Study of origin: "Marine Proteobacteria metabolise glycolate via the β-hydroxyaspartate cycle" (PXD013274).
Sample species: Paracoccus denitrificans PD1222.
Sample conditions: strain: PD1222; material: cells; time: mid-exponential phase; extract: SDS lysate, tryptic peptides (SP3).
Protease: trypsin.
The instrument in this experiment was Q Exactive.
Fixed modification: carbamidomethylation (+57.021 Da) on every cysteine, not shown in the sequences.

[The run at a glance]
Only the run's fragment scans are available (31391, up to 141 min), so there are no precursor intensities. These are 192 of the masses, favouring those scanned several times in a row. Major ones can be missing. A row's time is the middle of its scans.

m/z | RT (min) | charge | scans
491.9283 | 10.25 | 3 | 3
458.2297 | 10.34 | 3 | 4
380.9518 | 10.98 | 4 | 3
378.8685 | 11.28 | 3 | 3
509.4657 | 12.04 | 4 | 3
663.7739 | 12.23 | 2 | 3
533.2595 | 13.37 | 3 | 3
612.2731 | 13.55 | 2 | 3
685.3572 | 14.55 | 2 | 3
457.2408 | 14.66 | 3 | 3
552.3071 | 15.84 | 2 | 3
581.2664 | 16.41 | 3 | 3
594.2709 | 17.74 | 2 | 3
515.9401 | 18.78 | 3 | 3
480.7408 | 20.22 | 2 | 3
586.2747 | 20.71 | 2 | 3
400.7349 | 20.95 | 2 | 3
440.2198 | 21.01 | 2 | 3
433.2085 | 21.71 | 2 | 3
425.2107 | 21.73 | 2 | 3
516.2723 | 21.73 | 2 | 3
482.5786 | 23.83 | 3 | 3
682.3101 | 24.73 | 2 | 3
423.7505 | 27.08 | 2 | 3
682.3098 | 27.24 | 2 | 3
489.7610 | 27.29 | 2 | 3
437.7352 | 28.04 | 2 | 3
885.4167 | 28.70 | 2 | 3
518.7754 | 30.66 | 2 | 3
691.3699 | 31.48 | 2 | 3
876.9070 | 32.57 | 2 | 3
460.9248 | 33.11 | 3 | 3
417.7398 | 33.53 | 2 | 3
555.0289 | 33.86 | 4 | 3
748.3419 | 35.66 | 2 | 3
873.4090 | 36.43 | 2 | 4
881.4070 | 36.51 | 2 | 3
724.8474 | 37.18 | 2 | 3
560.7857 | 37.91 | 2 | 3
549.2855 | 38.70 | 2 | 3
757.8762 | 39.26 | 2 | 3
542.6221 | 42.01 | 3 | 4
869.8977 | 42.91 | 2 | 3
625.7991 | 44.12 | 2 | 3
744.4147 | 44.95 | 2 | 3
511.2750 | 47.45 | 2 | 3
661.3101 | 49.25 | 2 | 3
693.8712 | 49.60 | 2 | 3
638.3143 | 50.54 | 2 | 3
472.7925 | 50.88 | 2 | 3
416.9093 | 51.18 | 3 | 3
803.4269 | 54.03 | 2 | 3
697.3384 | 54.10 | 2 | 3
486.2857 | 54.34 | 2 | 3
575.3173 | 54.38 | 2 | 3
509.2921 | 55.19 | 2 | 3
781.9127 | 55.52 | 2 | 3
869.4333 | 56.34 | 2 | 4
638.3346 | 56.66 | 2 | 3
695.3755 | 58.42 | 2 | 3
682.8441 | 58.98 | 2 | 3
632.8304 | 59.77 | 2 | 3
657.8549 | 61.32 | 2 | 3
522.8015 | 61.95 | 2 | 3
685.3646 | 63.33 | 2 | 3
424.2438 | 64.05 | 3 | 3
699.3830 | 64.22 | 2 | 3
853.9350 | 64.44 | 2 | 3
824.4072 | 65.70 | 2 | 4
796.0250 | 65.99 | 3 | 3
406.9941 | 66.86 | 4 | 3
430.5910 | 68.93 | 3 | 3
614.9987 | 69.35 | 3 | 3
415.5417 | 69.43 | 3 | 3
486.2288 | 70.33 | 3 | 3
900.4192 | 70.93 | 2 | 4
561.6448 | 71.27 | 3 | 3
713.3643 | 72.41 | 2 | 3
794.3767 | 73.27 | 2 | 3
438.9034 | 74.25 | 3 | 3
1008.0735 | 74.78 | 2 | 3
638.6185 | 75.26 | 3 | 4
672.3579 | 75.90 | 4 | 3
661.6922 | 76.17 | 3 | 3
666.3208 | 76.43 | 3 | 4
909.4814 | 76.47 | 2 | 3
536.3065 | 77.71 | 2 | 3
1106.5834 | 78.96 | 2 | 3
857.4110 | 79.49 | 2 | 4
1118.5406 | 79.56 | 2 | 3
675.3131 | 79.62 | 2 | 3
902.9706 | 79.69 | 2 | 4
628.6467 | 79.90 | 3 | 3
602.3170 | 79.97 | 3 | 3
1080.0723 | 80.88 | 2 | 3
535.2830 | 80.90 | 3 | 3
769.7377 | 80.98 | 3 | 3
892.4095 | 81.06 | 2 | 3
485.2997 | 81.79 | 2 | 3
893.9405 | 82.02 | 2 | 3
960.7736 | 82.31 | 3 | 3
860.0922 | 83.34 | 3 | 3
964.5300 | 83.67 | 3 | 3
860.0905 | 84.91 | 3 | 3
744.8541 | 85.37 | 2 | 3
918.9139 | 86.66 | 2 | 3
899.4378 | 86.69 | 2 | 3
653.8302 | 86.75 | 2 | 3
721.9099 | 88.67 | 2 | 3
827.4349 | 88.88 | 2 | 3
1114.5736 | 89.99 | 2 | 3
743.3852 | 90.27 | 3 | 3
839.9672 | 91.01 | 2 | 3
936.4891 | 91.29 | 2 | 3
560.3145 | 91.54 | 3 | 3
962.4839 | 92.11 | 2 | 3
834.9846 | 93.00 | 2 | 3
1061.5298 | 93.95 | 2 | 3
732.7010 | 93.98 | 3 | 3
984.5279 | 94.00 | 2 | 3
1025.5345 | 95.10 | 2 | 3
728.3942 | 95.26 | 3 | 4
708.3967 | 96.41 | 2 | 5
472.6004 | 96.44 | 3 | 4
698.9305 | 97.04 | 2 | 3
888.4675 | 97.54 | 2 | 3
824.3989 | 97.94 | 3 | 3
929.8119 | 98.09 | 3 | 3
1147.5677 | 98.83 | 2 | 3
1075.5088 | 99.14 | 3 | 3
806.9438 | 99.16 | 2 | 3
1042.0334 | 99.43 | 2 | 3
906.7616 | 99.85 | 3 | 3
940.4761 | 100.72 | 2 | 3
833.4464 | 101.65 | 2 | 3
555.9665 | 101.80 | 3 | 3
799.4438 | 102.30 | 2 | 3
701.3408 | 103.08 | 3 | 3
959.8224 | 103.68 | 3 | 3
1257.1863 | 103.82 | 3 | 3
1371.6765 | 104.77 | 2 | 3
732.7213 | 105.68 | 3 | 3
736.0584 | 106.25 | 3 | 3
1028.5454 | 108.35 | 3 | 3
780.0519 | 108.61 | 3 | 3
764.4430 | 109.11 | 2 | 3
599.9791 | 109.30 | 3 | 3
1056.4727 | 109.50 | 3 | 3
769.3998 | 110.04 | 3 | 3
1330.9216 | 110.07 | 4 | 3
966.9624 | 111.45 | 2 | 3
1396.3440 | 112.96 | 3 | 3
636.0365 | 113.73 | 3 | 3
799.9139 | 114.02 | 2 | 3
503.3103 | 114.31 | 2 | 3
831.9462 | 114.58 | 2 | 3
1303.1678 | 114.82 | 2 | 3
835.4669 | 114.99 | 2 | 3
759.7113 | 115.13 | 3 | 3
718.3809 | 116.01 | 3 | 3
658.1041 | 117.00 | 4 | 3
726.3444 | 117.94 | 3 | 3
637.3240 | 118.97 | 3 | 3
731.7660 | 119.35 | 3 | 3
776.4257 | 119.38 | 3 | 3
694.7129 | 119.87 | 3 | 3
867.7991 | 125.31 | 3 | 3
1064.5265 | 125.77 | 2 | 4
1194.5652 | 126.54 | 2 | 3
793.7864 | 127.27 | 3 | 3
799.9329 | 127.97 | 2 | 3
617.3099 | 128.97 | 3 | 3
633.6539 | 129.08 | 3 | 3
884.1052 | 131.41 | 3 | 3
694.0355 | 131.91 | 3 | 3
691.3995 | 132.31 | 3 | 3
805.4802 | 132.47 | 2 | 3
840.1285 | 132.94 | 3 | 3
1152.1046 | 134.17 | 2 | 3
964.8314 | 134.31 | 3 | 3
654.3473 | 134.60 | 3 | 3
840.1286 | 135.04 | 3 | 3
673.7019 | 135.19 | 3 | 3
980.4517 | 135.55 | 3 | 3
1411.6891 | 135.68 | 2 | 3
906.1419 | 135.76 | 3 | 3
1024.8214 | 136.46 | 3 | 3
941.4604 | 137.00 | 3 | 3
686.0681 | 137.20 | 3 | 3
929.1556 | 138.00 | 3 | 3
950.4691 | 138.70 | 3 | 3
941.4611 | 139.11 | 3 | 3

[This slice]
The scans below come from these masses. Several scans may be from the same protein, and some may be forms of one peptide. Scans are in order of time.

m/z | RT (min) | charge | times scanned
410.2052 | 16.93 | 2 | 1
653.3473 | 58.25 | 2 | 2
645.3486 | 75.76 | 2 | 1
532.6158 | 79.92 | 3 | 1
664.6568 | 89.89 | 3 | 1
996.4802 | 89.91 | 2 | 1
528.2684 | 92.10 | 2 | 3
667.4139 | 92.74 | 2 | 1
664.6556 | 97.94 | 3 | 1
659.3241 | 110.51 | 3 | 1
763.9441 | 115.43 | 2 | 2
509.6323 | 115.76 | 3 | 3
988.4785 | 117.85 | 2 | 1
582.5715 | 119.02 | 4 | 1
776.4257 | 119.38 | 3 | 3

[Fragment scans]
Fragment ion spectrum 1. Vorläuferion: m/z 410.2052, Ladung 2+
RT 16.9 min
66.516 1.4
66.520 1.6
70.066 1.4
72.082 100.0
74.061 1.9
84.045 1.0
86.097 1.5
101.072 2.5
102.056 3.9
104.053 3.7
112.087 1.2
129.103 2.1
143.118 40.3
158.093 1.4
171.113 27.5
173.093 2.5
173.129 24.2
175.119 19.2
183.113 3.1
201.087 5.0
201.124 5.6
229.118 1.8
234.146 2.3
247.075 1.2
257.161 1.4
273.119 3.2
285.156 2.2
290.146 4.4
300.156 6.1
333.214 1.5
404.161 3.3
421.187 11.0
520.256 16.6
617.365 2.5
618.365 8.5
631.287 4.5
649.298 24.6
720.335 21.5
Fragment matches: immonium V at 72.082, a2 at 143.118, b2 at 171.113, y5 at 649.298, y6 at 720.335, y1 at 175.119, y4 at 520.256, y3 at 421.187, b3 at 300.156, int EV-CO at 201.124, int AE at 201.087, y5-H2O at 631.287, y2 at 290.146, immonium E at 102.056, immonium M at 104.053, y3-NH3 at 404.161, y2-NH3 at 273.119, int AE-CO at 173.093, int EV at 229.118, y1-NH3 at 158.093, immonium R-NH3 at 112.087, int MD at 247.075, immonium E-H2O at 84.045
Ranked matches: {"VAEVMDR": 0.99}
From: Adenylate kinase (adk, A1B049)

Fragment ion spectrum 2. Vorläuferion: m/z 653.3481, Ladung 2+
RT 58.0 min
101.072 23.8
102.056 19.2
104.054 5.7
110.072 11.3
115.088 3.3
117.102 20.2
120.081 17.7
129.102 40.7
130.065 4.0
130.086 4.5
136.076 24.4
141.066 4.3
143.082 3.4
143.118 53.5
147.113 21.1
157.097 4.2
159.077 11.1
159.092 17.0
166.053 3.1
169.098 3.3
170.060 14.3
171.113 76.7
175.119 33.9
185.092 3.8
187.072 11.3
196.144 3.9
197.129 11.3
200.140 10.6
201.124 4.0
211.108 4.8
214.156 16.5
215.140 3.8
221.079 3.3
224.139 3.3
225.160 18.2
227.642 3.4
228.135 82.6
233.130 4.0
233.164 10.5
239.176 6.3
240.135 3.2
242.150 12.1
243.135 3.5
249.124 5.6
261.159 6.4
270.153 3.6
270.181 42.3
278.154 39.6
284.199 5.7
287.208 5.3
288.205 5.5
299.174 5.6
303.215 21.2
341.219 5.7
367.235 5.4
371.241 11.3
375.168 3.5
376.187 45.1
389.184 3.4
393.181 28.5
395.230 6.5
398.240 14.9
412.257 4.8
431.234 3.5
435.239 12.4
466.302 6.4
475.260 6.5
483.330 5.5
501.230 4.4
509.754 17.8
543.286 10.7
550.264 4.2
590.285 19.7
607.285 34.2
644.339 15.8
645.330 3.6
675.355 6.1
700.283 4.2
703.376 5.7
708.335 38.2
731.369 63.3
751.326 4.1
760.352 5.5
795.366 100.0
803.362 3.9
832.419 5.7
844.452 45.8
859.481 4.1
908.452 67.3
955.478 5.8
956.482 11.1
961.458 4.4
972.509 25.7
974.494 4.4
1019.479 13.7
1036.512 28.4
Fragment matches: y7 at 795.366, b2 at 171.113, y8 at 908.452, y7-CH4SO at 731.369, a2 at 143.118, y8-CH4SO at 844.452, b3 at 270.181, y6 at 708.335, y5 at 607.285, y1 at 175.119, y9 at 1036.512, y9-CH4SO at 972.509, immonium Q at 101.072, y9-H2O^2+ at 509.754, precursor-H2O^2+ at 644.339, b4 at 398.240, y9-NH3 at 1019.479, y3 at 435.239, y3-CH4SO at 371.241, y5-CH4SO at 543.286, int LVQ at 341.219, immonium M at 104.054, y2 at 288.205, y4 at 550.264, y7-H2O^2+ at 389.184
Ranked matches: {"GLVQLSTGDM(ox)LR": 0.99}
From: Adenylate kinase (adk, A1B049)

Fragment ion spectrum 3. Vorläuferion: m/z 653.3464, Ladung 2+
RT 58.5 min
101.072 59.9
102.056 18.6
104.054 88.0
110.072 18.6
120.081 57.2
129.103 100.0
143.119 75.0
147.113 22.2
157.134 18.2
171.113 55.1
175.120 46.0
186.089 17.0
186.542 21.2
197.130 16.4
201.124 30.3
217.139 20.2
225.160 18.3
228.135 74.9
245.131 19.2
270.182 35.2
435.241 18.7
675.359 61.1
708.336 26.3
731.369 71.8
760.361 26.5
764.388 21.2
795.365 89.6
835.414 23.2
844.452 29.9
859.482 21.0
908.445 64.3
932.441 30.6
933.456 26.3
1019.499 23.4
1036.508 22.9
Same precursor as scan 2. The peaks in common include that scan's b2, b3, y1, y3, y6, y7, y8 and y9.
Fragment matches: y7 at 795.365, immonium M at 104.054, a2 at 143.119, y7-CH4SO at 731.369, y8 at 908.445, immonium Q at 101.072, b2 at 171.113, y1 at 175.120, b3 at 270.182, y8-CH4SO at 844.452, y6 at 708.336, y9 at 1036.508, y3 at 435.241
Ranked matches: {"GLVQLSTGDM(ox)LR": 0.99}
From: Adenylate kinase (adk, A1B049)

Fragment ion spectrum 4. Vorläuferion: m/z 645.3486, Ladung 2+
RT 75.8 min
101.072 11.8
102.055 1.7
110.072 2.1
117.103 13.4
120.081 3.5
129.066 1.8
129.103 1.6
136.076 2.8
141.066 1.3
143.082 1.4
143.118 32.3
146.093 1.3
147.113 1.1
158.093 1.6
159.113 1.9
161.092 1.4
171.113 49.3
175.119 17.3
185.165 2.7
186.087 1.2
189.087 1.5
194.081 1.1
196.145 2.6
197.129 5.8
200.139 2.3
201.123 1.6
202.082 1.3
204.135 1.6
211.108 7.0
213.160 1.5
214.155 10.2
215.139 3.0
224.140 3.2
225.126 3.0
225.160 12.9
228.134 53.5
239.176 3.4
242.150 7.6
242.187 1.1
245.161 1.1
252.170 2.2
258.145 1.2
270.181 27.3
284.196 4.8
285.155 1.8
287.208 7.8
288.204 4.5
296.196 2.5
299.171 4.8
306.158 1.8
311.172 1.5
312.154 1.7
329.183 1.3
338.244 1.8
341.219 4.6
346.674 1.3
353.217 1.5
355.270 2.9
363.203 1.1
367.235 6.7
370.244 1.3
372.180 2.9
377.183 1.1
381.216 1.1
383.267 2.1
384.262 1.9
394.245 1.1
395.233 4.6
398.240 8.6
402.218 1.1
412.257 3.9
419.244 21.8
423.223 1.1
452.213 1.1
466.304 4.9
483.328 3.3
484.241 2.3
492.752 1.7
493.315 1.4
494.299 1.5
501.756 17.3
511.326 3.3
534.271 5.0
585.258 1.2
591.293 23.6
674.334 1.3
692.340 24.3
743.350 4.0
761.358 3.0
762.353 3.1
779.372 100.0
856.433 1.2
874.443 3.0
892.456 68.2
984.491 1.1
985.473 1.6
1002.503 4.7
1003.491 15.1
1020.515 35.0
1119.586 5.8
Relative to scan 3, this peptide measures about 16.00 Da lighter. Recurring here: that scan's b2, b3 and y1. Moved by the same mass: that scan's y3 to 419.244, y6 to 692.340, y7 to 779.372, y8 to 892.456, y9 to 1020.515.
Fragment matches: y7 at 779.372, y8 at 892.456, int VQ at 228.134, b2 at 171.113, y9 at 1020.515, a2 at 143.118, b3 at 270.181, y6 at 692.340, y5 at 591.293, y3 at 419.244, y9-H2O^2+ at 501.756, y1 at 175.119, y9-NH3 at 1003.491, immonium Q at 101.072, int QL-CO at 214.155, b4 at 398.240, int QL at 242.150, y10 at 1119.586, y4 at 534.271, b10 at 1002.503, int LVQ at 341.219, y2 at 288.204, a5 at 483.328, b5 at 511.326, y8-H2O at 874.443, y7-H2O at 761.358, int LV-CO at 185.165, int VQ-CO at 200.139, b3-H2O at 252.170, b10-NH3 at 985.473, int LS at 201.123, y1-NH3 at 158.093, int LV at 213.160, int ST at 189.087, int QLS-H2O at 311.172, b5-NH3 at 494.299, int ST-CO at 161.092, b5-H2O at 493.315, a4 at 370.244, y6^2+ at 346.674, y6-H2O at 674.334, int QLS at 329.183, b4-NH3 at 381.216, b10-H2O at 984.491, y3-NH3 at 402.218, a3 at 242.187
Ranked matches: {"GLVQLSTGDMLR": 0.99}
From: Adenylate kinase (adk, A1B049)

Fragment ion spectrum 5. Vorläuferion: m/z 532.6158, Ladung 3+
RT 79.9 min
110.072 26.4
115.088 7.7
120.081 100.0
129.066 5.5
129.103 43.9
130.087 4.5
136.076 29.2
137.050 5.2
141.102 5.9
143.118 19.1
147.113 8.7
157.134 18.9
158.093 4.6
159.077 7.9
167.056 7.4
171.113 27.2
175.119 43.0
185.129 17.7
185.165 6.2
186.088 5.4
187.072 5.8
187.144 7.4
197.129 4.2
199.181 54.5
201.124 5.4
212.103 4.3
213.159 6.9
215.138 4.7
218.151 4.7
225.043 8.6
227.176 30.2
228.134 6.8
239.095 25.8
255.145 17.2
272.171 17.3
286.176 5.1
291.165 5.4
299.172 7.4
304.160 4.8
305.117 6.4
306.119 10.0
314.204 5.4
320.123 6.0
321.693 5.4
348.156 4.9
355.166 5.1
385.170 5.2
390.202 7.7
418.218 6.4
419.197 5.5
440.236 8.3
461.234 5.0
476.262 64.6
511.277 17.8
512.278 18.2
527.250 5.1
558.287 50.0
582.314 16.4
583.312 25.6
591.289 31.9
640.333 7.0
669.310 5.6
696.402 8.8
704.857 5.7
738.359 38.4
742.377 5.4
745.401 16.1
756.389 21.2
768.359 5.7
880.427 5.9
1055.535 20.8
Fragment matches: immonium F at 120.081, y4 at 476.262, y1 at 175.119, y6 at 738.359, y5 at 591.289, b2 at 171.113, y10-H2O^2+ at 583.312, y9 at 1055.535, a2 at 143.118, y2 at 272.171, y2-NH3 at 255.145, b8 at 745.401, b3 at 299.172, y12-H2O^2+ at 640.333, int FDG at 320.123, y13-NH3^2+ at 704.857, int GQ at 186.088, y1-NH3 at 158.093
Ranked matches: {"LGQGGKGFIFDGFPR": 0.99}
From: Adenylate kinase (adk, A1B049)

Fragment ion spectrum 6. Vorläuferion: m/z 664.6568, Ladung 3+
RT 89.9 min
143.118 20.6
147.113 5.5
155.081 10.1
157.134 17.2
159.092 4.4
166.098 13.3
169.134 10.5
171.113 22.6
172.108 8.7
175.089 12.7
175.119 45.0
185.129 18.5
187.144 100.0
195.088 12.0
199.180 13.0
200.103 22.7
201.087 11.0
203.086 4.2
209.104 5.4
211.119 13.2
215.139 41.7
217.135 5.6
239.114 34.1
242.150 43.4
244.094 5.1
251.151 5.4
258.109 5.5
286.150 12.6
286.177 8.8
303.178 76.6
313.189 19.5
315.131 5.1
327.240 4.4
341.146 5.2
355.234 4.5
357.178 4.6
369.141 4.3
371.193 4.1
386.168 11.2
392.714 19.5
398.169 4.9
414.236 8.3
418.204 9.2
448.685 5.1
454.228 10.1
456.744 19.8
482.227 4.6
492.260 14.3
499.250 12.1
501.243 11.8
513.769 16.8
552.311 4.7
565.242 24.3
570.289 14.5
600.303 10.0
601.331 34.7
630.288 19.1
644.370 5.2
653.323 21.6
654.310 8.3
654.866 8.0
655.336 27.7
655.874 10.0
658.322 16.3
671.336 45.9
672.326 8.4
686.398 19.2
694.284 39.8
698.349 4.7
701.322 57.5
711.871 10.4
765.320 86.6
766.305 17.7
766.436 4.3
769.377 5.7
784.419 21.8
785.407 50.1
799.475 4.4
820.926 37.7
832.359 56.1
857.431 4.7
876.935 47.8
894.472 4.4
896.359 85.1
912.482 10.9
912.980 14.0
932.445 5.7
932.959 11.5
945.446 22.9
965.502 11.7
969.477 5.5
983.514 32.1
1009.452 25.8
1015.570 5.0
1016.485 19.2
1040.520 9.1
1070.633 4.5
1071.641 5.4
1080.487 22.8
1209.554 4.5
Fragment matches: a2 at 187.144, y6 at 765.320, y7 at 896.359, y2 at 303.178, y6-CH4SO at 701.322, y7-CH4SO at 832.359, b7 at 671.336, y1 at 175.119, int LQ at 242.150, b2 at 215.139, y5 at 694.284, b10 at 983.514, y8 at 1009.452, y4 at 565.242, y8-CH4SO at 945.446, y9 at 1080.487, int AQ at 200.103, b8 at 784.419, b7-H2O at 653.323, int LAQ at 313.189, y9-CH4SO at 1016.485, y5-CH4SO at 630.288, int LA at 185.129, int LA-CO at 157.134, int MA-CO at 175.089, y2-NH3 at 286.150, y4-CH4SO at 501.243, b10-H2O at 965.502, int AQAD at 386.168, int AE at 201.087, b9 at 912.482, b6 at 600.303, y3 at 418.204, b3 at 286.177, int AQ-CO at 172.108, b4 at 414.236, b7-NH3 at 654.310, int ADA at 258.109, y7^2+ at 448.685, int DQ at 244.094, int QAD at 315.131, b9-H2O at 894.472, int MA at 203.086, int ADAL at 371.193
Ranked matches: {"TLAQADALQALMAEM(ox)DQR": 0.99}
From: Adenylate kinase (adk, A1B049)

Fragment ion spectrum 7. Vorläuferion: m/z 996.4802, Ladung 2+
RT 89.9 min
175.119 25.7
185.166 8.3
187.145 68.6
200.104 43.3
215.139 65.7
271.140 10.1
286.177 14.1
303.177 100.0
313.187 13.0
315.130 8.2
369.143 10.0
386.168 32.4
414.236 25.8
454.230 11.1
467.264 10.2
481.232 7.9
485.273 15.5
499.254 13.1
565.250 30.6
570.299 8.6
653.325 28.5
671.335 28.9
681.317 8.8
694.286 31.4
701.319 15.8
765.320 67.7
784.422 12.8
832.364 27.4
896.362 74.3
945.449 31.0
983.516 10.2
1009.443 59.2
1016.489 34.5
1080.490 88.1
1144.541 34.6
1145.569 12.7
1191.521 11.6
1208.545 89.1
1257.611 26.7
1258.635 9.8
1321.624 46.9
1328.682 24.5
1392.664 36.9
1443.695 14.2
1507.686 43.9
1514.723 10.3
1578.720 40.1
Same neutral mass as scan 6, in a different charge state and at about the same time. Recurring here: that scan's b10, y1, y2, y5, y6, y7, y8 and y9.
Fragment matches: y2 at 303.177, y10 at 1208.545, y9 at 1080.490, y7 at 896.362, a2 at 187.145, y6 at 765.320, b2 at 215.139, y8 at 1009.443, y11 at 1321.624, y13 at 1507.686, int AQ at 200.104, y14 at 1578.720, y12 at 1392.664, y10-CH4SO at 1144.541, y9-CH4SO at 1016.489, int AQAD at 386.168, y5 at 694.286, y8-CH4SO at 945.449, b7 at 671.335, b7-H2O at 653.325, y7-CH4SO at 832.364, b4 at 414.236, y1 at 175.119, y6-CH4SO at 701.319, b5 at 485.273, y13-CH4SO at 1443.695, b3 at 286.177, int LAQ at 313.187, b8 at 784.422, y10-NH3 at 1191.521, y14-CH4SO at 1514.723, b5-H2O at 467.264, b10 at 983.516, int AQA at 271.140, int QAD at 315.130
Ranked matches: {"TLAQADALQALMAEM(ox)DQR": 0.99}
From: Adenylate kinase (adk, A1B049)

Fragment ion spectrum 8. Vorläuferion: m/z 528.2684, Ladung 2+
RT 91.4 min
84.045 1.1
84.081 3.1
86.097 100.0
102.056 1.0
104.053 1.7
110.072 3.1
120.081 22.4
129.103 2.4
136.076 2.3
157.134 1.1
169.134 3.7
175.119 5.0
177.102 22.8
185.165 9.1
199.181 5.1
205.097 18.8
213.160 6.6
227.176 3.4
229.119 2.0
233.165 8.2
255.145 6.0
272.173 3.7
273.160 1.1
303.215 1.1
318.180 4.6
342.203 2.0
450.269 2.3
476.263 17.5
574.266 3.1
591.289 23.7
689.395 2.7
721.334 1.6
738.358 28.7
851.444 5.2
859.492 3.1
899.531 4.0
Compared with scan 5, this peptide measures about 540.30 Da lighter. Shared peaks include scan 5's y1, y2, y4, y5 and y6. Shifted by that mass: that scan's b8 to 205.097 (b2 here).
Fragment matches: immonium L/I at 86.097, y6 at 738.358, y5 at 591.289, a2 at 177.102, immonium F at 120.081, b2 at 205.097, y4 at 476.263, y2-NH3 at 255.145, y7 at 851.444, y1 at 175.119, b3 at 318.180, y2 at 272.173, y5-NH3 at 574.266, y6-NH3 at 721.334
Ranked matches: {"GFIFDGFPR": 0.99}
From: Adenylate kinase (adk, A1B049)

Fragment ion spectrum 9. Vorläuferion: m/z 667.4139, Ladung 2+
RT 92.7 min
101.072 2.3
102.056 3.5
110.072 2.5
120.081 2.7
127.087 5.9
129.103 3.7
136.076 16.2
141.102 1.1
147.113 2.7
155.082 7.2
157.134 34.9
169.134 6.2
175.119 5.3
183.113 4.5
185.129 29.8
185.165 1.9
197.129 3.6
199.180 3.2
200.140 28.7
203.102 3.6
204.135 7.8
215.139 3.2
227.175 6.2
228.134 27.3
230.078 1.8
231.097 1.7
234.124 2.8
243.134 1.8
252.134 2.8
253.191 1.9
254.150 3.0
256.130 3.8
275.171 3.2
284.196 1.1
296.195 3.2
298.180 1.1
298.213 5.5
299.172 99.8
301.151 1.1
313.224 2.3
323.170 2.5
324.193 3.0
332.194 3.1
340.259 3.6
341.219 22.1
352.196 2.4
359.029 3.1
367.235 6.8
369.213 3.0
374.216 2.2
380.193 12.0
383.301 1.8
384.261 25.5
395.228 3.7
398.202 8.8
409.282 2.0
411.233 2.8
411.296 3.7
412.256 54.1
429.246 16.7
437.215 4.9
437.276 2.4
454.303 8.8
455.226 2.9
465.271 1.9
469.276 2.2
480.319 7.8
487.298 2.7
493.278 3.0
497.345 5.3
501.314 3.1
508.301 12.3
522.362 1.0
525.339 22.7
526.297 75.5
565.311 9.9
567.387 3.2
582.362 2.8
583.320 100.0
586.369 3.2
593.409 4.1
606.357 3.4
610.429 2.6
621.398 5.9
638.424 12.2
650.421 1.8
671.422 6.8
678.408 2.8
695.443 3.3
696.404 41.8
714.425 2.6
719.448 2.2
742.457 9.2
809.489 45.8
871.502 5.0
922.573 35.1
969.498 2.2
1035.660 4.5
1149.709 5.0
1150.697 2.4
Fragment matches: y7 at 583.320, b3 at 299.172, y6 at 526.297, b4 at 412.256, y9 at 809.489, y8 at 696.404, y10 at 922.573, a2 at 157.134, b2 at 185.129, int IN-CO at 200.140, int IN at 228.134, a4 at 384.261, b5 at 525.339, int INI at 341.219, y5 at 429.246, b6 at 638.424, int PPGAG at 380.193, int INII at 454.303, y2 at 204.135, int GP at 155.082, int II at 227.175, b6-NH3 at 621.398, int GP-CO at 127.087, a5 at 497.345, y12 at 1149.709, y11 at 1035.660, b4-NH3 at 395.228, y1-H2O at 129.103, int IIL at 340.259, int II-CO at 199.180, y3 at 275.171, y4 at 332.194, int GPP at 252.134, y1 at 147.113, a6 at 610.429, int PPGA at 323.170
Ranked matches: {"AINIILLGPPGAGK": 0.99}
From: Adenylate kinase (adk, A1B049)
Probable co-eluting peptide: LAVQNTLNDYEAGINVLR (3+, m/z 668.36): y1 at 175.119, b3 at 284.196, y4 at 501.314, y6 at 671.422, y7 at 742.457, y8 at 871.502, b9 at 969.498

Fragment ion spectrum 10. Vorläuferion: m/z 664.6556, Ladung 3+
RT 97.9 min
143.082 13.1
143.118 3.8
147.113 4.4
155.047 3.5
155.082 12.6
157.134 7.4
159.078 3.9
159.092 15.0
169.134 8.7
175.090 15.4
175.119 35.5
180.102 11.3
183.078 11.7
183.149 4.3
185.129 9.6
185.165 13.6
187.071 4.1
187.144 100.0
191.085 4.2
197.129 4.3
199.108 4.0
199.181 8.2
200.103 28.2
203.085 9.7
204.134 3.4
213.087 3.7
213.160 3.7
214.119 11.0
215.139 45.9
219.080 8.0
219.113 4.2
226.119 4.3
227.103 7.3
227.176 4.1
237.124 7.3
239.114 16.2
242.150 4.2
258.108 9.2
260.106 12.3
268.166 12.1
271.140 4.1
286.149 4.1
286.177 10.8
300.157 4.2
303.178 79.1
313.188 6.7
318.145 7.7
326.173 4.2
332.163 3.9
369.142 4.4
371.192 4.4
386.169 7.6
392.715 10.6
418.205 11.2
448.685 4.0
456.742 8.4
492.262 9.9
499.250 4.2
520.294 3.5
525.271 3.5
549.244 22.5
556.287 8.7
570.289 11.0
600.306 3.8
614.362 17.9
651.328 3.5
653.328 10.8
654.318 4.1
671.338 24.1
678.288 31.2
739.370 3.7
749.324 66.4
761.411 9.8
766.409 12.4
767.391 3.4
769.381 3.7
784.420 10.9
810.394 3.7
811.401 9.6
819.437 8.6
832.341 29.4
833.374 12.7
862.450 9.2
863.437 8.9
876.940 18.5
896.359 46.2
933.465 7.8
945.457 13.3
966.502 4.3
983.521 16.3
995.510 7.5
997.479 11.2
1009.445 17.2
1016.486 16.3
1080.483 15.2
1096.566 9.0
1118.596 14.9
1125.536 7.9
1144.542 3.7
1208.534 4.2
Same neutral mass as scan 7, in a different charge state, but 8 min later. A modification may sit on another residue here, which would move the fragments between the two sites. Shared peaks include that scan's b8, b10, y1, y2, y7, y8, y9 and y10.
Fragment matches: a2 at 187.144, y2 at 303.178, y6 at 749.324, y7 at 896.359, b2 at 215.139, y1 at 175.119, y5 at 678.288, int AQ at 200.103, b7 at 671.338, y4 at 549.244, y8 at 1009.445, b10 at 983.521, y9-CH4SO at 1016.486, y9 at 1080.483, b8-H2O at 766.409, b3-H2O at 268.166, y3 at 418.205, b8 at 784.420, b3 at 286.177, b7-H2O at 653.328, int LA at 185.129, int ADA at 258.108, int M(ox)A at 219.080, int AQAD at 386.169, int LA-CO at 157.134, int LAQ at 313.188, int ADAL at 371.192, b2-H2O at 197.129, int LQ at 242.150, int M(ox)A-CO at 191.085, int DAL at 300.157, y10 at 1208.534, int AD at 187.071, int AQA at 271.140, y2-NH3 at 286.149, b7-NH3 at 654.318, y7^2+ at 448.685, int ALM(ox) at 332.163, int AD-CO at 159.078, b6 at 600.306, y10-CH4SO at 1144.542, b8-NH3 at 767.391
Ranked matches: {"TLAQADALQALM(ox)AEMDQR": 0.99}
From: Adenylate kinase (adk, A1B049)

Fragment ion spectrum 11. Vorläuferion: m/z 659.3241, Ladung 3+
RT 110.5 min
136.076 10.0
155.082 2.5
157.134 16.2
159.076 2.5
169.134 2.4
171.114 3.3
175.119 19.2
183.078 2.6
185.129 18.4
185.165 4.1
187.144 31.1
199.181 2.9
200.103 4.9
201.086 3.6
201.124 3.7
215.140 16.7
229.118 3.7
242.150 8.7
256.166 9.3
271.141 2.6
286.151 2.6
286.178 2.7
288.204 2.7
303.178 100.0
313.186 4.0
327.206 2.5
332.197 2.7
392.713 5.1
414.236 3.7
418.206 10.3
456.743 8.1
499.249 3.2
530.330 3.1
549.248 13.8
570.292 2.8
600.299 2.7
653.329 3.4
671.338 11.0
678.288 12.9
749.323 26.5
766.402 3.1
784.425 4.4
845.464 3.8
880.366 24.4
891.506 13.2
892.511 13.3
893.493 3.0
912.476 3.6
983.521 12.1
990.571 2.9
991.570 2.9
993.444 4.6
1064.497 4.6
Relative to scan 10, this peptide measures about 15.99 Da lighter. Recurring here: scan 10's b8, b10, y1, y2, y3, y4, y5 and y6. Moved by the same mass: that scan's y7 to 880.366, y8 to 993.444, y9 to 1064.497.
Fragment matches: y2 at 303.178, a2 at 187.144, y6 at 749.323, y7 at 880.366, y1 at 175.119, int LA at 185.129, b2 at 215.140, int LA-CO at 157.134, y4 at 549.248, y5 at 678.288, b10 at 983.521, b7 at 671.338, y3 at 418.206, int LQ at 242.150, int AQ at 200.103, y9 at 1064.497, y8 at 993.444, b8 at 784.425, int LAQ at 313.186, b4 at 414.236, int AE at 201.086, b9 at 912.476, y11^2+ at 653.329, b8-H2O at 766.402, b6 at 600.299, b3 at 286.178, int AE-H2O at 183.078, int AQA at 271.141, y2-NH3 at 286.151
Ranked matches: {"TLAQADALQALMAEMDQR": 0.99}
From: Adenylate kinase (adk, A1B049)

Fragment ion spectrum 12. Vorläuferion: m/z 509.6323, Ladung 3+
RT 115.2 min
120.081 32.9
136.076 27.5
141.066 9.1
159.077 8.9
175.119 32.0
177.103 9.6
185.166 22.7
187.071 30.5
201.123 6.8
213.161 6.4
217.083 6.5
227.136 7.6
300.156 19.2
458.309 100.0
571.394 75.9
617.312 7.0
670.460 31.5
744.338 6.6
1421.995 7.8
Fragment matches: y4 at 458.309, y5 at 571.394, y1 at 175.119, y6 at 670.460, b2 at 187.071, int LV-CO at 185.166, b3 at 300.156, a2 at 159.077, int VT at 201.123, b7 at 744.338, int TD at 217.083, int LV at 213.161
Ranked matches: {"GELVTDEIVIGLIR": 0.99}
From: Adenylate kinase (adk, A1B049)

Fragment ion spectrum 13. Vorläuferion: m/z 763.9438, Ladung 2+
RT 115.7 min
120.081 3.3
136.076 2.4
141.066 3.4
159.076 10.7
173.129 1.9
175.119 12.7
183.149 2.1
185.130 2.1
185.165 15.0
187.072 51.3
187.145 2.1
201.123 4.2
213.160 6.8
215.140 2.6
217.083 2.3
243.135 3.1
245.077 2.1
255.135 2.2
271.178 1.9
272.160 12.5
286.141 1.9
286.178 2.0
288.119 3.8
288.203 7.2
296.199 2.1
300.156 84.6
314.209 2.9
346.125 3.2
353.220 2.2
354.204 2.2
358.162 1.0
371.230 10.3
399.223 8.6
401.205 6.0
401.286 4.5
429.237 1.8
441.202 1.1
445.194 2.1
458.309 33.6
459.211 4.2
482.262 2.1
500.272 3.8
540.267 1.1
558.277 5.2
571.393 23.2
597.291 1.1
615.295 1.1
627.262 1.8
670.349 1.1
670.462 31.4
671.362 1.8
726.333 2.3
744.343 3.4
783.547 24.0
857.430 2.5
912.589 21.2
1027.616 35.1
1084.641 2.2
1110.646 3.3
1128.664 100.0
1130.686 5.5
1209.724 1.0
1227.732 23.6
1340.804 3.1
The same neutral mass as scan 12, in a different charge state and at about the same time. Shared peaks include scan 12's b2, b3, b7, y1, y4, y5 and y6.
Fragment matches: y10 at 1128.664, b3 at 300.156, b2 at 187.072, y9 at 1027.616, y4 at 458.309, y6 at 670.462, y7 at 783.547, y11 at 1227.732, y5 at 571.393, y8 at 912.589, int LV-CO at 185.165, y1 at 175.119, a3 at 272.160, a2 at 159.076, a4 at 371.230, b4 at 399.223, y2 at 288.203, int LV at 213.160, y3 at 401.286, int TDEI at 459.211, int VT at 201.123, b5 at 500.272, b7 at 744.343, y10-H2O at 1110.646, int TDE at 346.125, int EL at 243.135, int LVT at 314.209, int EL-CO at 215.140, b8 at 857.430, int TD at 217.083, b7-H2O at 726.333, int DE at 245.077, b5-H2O at 482.262, int VTDE at 445.194, int LVT-H2O at 296.199, y2-NH3 at 271.178, int VT-CO at 173.129, int LVTD at 429.237, b6 at 615.295, b6-H2O at 597.291, int DEI at 358.162, y11-H2O at 1209.724
Ranked matches: {"GELVTDEIVIGLIR": 0.99}
From: Adenylate kinase (adk, A1B049)

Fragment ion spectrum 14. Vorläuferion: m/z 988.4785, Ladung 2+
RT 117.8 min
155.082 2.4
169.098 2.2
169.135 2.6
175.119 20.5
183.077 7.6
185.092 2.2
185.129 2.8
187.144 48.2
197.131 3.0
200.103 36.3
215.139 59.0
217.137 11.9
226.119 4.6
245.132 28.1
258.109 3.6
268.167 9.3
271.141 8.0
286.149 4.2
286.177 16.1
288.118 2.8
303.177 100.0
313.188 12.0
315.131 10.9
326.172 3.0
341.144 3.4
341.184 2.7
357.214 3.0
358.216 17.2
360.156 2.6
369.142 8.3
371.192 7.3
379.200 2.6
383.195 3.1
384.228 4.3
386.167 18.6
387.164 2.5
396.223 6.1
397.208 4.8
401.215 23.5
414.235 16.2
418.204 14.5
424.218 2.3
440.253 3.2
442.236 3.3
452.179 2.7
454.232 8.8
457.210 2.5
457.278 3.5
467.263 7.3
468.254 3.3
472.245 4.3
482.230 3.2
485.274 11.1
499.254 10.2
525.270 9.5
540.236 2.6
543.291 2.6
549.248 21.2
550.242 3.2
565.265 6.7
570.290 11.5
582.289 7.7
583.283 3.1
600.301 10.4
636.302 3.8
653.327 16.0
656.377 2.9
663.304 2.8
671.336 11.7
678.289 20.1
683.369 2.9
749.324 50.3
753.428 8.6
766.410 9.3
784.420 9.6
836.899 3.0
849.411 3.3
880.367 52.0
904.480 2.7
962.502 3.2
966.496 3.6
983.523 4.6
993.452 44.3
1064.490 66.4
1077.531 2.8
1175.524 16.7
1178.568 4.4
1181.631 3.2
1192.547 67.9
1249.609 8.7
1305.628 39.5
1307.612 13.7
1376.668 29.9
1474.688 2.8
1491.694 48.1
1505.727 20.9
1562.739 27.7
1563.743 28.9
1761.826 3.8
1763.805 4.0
Same neutral mass as scan 11, in a different charge state, but 7 min later. Recurring here: scan 11's y2, y3, y4, y5, y6, y7, y8 and y9.
Fragment matches: y2 at 303.177, y10 at 1192.547, y9 at 1064.490, b2 at 215.139, y7 at 880.367, y6 at 749.324, a2 at 187.144, y13 at 1491.694, y8 at 993.452, y11 at 1305.628, int AQ at 200.103, y12 at 1376.668, y14 M+1 at 1563.743, int LM at 245.132, y14 at 1562.739, y4 at 549.248, y1 at 175.119, y5 at 678.289, int AQAD at 386.167, y10-NH3 at 1175.524, b4 at 414.235, b3 at 286.177, y3 at 418.204, int LAQ at 313.188, int LM-CO at 217.137, b7 at 671.336, b5 at 485.274, int QAD at 315.131, b6 at 600.301, b8 at 784.420, b3-H2O at 268.167, b8-H2O at 766.410, int AQA at 271.141, b6-H2O at 582.289, b5-H2O at 467.263, int ADAL at 371.192, b4-H2O at 396.223, b4-NH3 at 397.208, b10 at 983.523, y2-NH3 at 286.149, y16 at 1761.826, int ADA at 258.109, b10-NH3 at 966.496, a5 at 457.278, y15-H2O^2+ at 836.899, b2-H2O at 197.131, int LA at 185.129
Ranked matches: {"TLAQADALQALMAEMDQR": 0.99}
From: Adenylate kinase (adk, A1B049)

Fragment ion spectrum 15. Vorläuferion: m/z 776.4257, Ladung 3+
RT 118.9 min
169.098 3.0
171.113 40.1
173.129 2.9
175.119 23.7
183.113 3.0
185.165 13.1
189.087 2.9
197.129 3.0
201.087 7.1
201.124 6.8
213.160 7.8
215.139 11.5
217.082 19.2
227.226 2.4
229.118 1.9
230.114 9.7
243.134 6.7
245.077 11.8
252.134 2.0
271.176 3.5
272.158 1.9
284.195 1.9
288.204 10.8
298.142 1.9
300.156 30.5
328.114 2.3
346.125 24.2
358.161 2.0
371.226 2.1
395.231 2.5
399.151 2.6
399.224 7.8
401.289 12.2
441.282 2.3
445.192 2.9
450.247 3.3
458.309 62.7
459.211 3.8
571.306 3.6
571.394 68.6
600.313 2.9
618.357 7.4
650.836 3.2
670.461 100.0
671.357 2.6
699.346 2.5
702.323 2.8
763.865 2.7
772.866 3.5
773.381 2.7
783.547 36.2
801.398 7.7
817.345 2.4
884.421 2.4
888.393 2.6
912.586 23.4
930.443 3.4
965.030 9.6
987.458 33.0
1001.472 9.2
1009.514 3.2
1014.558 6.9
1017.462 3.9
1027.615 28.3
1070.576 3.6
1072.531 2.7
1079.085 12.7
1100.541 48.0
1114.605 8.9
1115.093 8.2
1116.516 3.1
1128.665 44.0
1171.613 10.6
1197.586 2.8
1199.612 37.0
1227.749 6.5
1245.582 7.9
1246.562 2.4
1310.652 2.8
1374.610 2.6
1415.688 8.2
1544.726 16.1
Compared with scan 12, this peptide measures about 800.38 Da heavier. Shared peaks include scan 12's y1, y4, y5 and y6. Shifted by that mass: that scan's b2 to 987.458 (b9 here), b3 to 1100.541 (b10 here), b7 to 1544.726 (b14 here).
Fragment matches: y6 at 670.461, y5 at 571.394, y4 at 458.309, b10 at 1100.541, y10 at 1128.665, b2 at 171.113, b11 at 1199.612, y7 at 783.547, b9 at 987.458, b3 at 300.156, y9 at 1027.615, int TDE at 346.125, y1 at 175.119, y8 at 912.586, int TD at 217.082, b14 at 1544.726, int LV-CO at 185.165, y19^2+ at 1079.085, y3 at 401.289, int DE at 245.077, int EL-CO at 215.139, y2 at 288.204, a11 at 1171.613, y17^2+ at 965.030, y20^2+ at 1114.605, b13 at 1415.688, int LV at 213.160, b4 at 399.224, b7 at 801.398, int AE at 201.087, y18^2+ at 1014.558, int VT at 201.124, int EL at 243.134, int TDEI at 459.211, y19-NH3^2+ at 1070.576, b14^2+ at 772.866, y2-NH3 at 271.176, b12^2+ at 650.836, int VT-H2O at 183.113, int VT-CO at 173.129, int VTDE at 445.192, int TD-CO at 189.087, b11^2+ at 600.313, b14-H2O^2+ at 763.865, b13-H2O^2+ at 699.346, y4-NH3 at 441.282, int TDE-H2O at 328.114, a4 at 371.226, int DEI at 358.161, int EV at 229.118, a3 at 272.158
Ranked matches: {"VAEVMDRGELVTDEIVIGLIR": 0.99}
From: Adenylate kinase (adk, A1B049)

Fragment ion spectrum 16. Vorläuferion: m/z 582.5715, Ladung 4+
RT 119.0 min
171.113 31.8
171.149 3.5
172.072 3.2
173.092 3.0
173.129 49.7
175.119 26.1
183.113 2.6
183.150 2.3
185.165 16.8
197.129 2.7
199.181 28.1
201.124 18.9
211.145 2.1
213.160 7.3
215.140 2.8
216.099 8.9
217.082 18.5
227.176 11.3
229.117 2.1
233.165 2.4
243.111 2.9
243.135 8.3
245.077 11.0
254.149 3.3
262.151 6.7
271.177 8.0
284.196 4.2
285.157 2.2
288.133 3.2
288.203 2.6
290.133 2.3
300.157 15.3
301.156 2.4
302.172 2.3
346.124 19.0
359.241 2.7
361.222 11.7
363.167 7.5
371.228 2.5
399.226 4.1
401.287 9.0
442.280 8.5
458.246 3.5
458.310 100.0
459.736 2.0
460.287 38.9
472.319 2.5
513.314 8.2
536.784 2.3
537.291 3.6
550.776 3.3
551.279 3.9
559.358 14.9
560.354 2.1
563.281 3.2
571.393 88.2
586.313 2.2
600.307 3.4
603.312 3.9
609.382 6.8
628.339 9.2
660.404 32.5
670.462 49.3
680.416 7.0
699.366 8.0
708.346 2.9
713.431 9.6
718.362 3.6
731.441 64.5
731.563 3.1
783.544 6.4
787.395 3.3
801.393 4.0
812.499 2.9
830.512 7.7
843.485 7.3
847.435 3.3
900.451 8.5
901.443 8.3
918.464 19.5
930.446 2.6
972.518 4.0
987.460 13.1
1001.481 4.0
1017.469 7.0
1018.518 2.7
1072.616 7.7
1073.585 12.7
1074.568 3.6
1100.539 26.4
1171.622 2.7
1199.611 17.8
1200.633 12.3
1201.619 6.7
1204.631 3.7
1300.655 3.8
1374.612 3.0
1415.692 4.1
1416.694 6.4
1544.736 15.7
The same neutral mass as scan 15, in a different charge state and at about the same time. Recurring here: that scan's b14, y1, y2, y3, y4, y5, y6 and y7.
Fragment matches: y4 at 458.310, y5 at 571.393, y6 at 670.462, b2 at 171.113, b10 at 1100.539, y1 at 175.119, int TDE at 346.124, b11 at 1199.611, b14 at 1544.736, b3 at 300.157, b9 at 987.460, y3 at 401.287, y2-NH3 at 271.177, y7 at 783.544, b13 M+1 at 1416.694, int IGL at 284.196, b4 at 399.226, b13 at 1415.692, b7 at 801.393, b10^2+ M+1 at 551.279, b12 at 1300.655, b11^2+ at 600.307, b10^2+ at 550.776, b13^2+ at 708.346, a11 at 1171.622, y2 at 288.203, a4 at 371.228
Ranked matches: {"VAEVMDRGELVTDEIVIGLIR": 0.99}
From: Adenylate kinase (adk, A1B049)
Probable co-eluting peptide: SITNFIGNAVATVVVSR (3+, m/z 583.33): b2 at 201.124, y2 at 262.151, b3 at 302.172, y3 at 361.222, y4 at 460.287, y5 at 559.358, b5 at 563.281, y6 at 660.404, y7 at 731.441, y8 at 830.512, b8 at 847.435, b9 at 918.464, y11 at 1072.616

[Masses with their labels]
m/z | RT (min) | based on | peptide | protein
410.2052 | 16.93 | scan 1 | VAEVMDR | adk
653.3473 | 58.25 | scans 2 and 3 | GLVQLSTGDM(ox)LR | adk
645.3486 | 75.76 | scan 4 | GLVQLSTGDMLR | adk
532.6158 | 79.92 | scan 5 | LGQGGKGFIFDGFPR | adk
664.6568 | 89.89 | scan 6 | TLAQADALQALMAEM(ox)DQR | adk
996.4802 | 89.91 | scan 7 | TLAQADALQALMAEM(ox)DQR | adk
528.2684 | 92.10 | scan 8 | GFIFDGFPR | adk
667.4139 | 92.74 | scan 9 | AINIILLGPPGAGK | adk
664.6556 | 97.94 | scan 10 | TLAQADALQALM(ox)AEMDQR | adk
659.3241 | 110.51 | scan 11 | TLAQADALQALMAEMDQR | adk
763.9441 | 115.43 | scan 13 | GELVTDEIVIGLIR | adk
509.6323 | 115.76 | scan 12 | GELVTDEIVIGLIR | adk
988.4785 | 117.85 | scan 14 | TLAQADALQALMAEMDQR | adk
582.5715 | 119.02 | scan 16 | VAEVMDRGELVTDEIVIGLIR | adk
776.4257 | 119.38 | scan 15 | VAEVMDRGELVTDEIVIGLIR | adk

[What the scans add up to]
- Scans 1, 2, 3, 4, 5, 6, 7, 8, 9, 10, 11, 12, 13, 14, 15 and 16: 8 peptides of Adenylate kinase (adk, A1B049). These scans cover residues 2-15, 27-38, 51-71 and 74-106 of its 218 residues.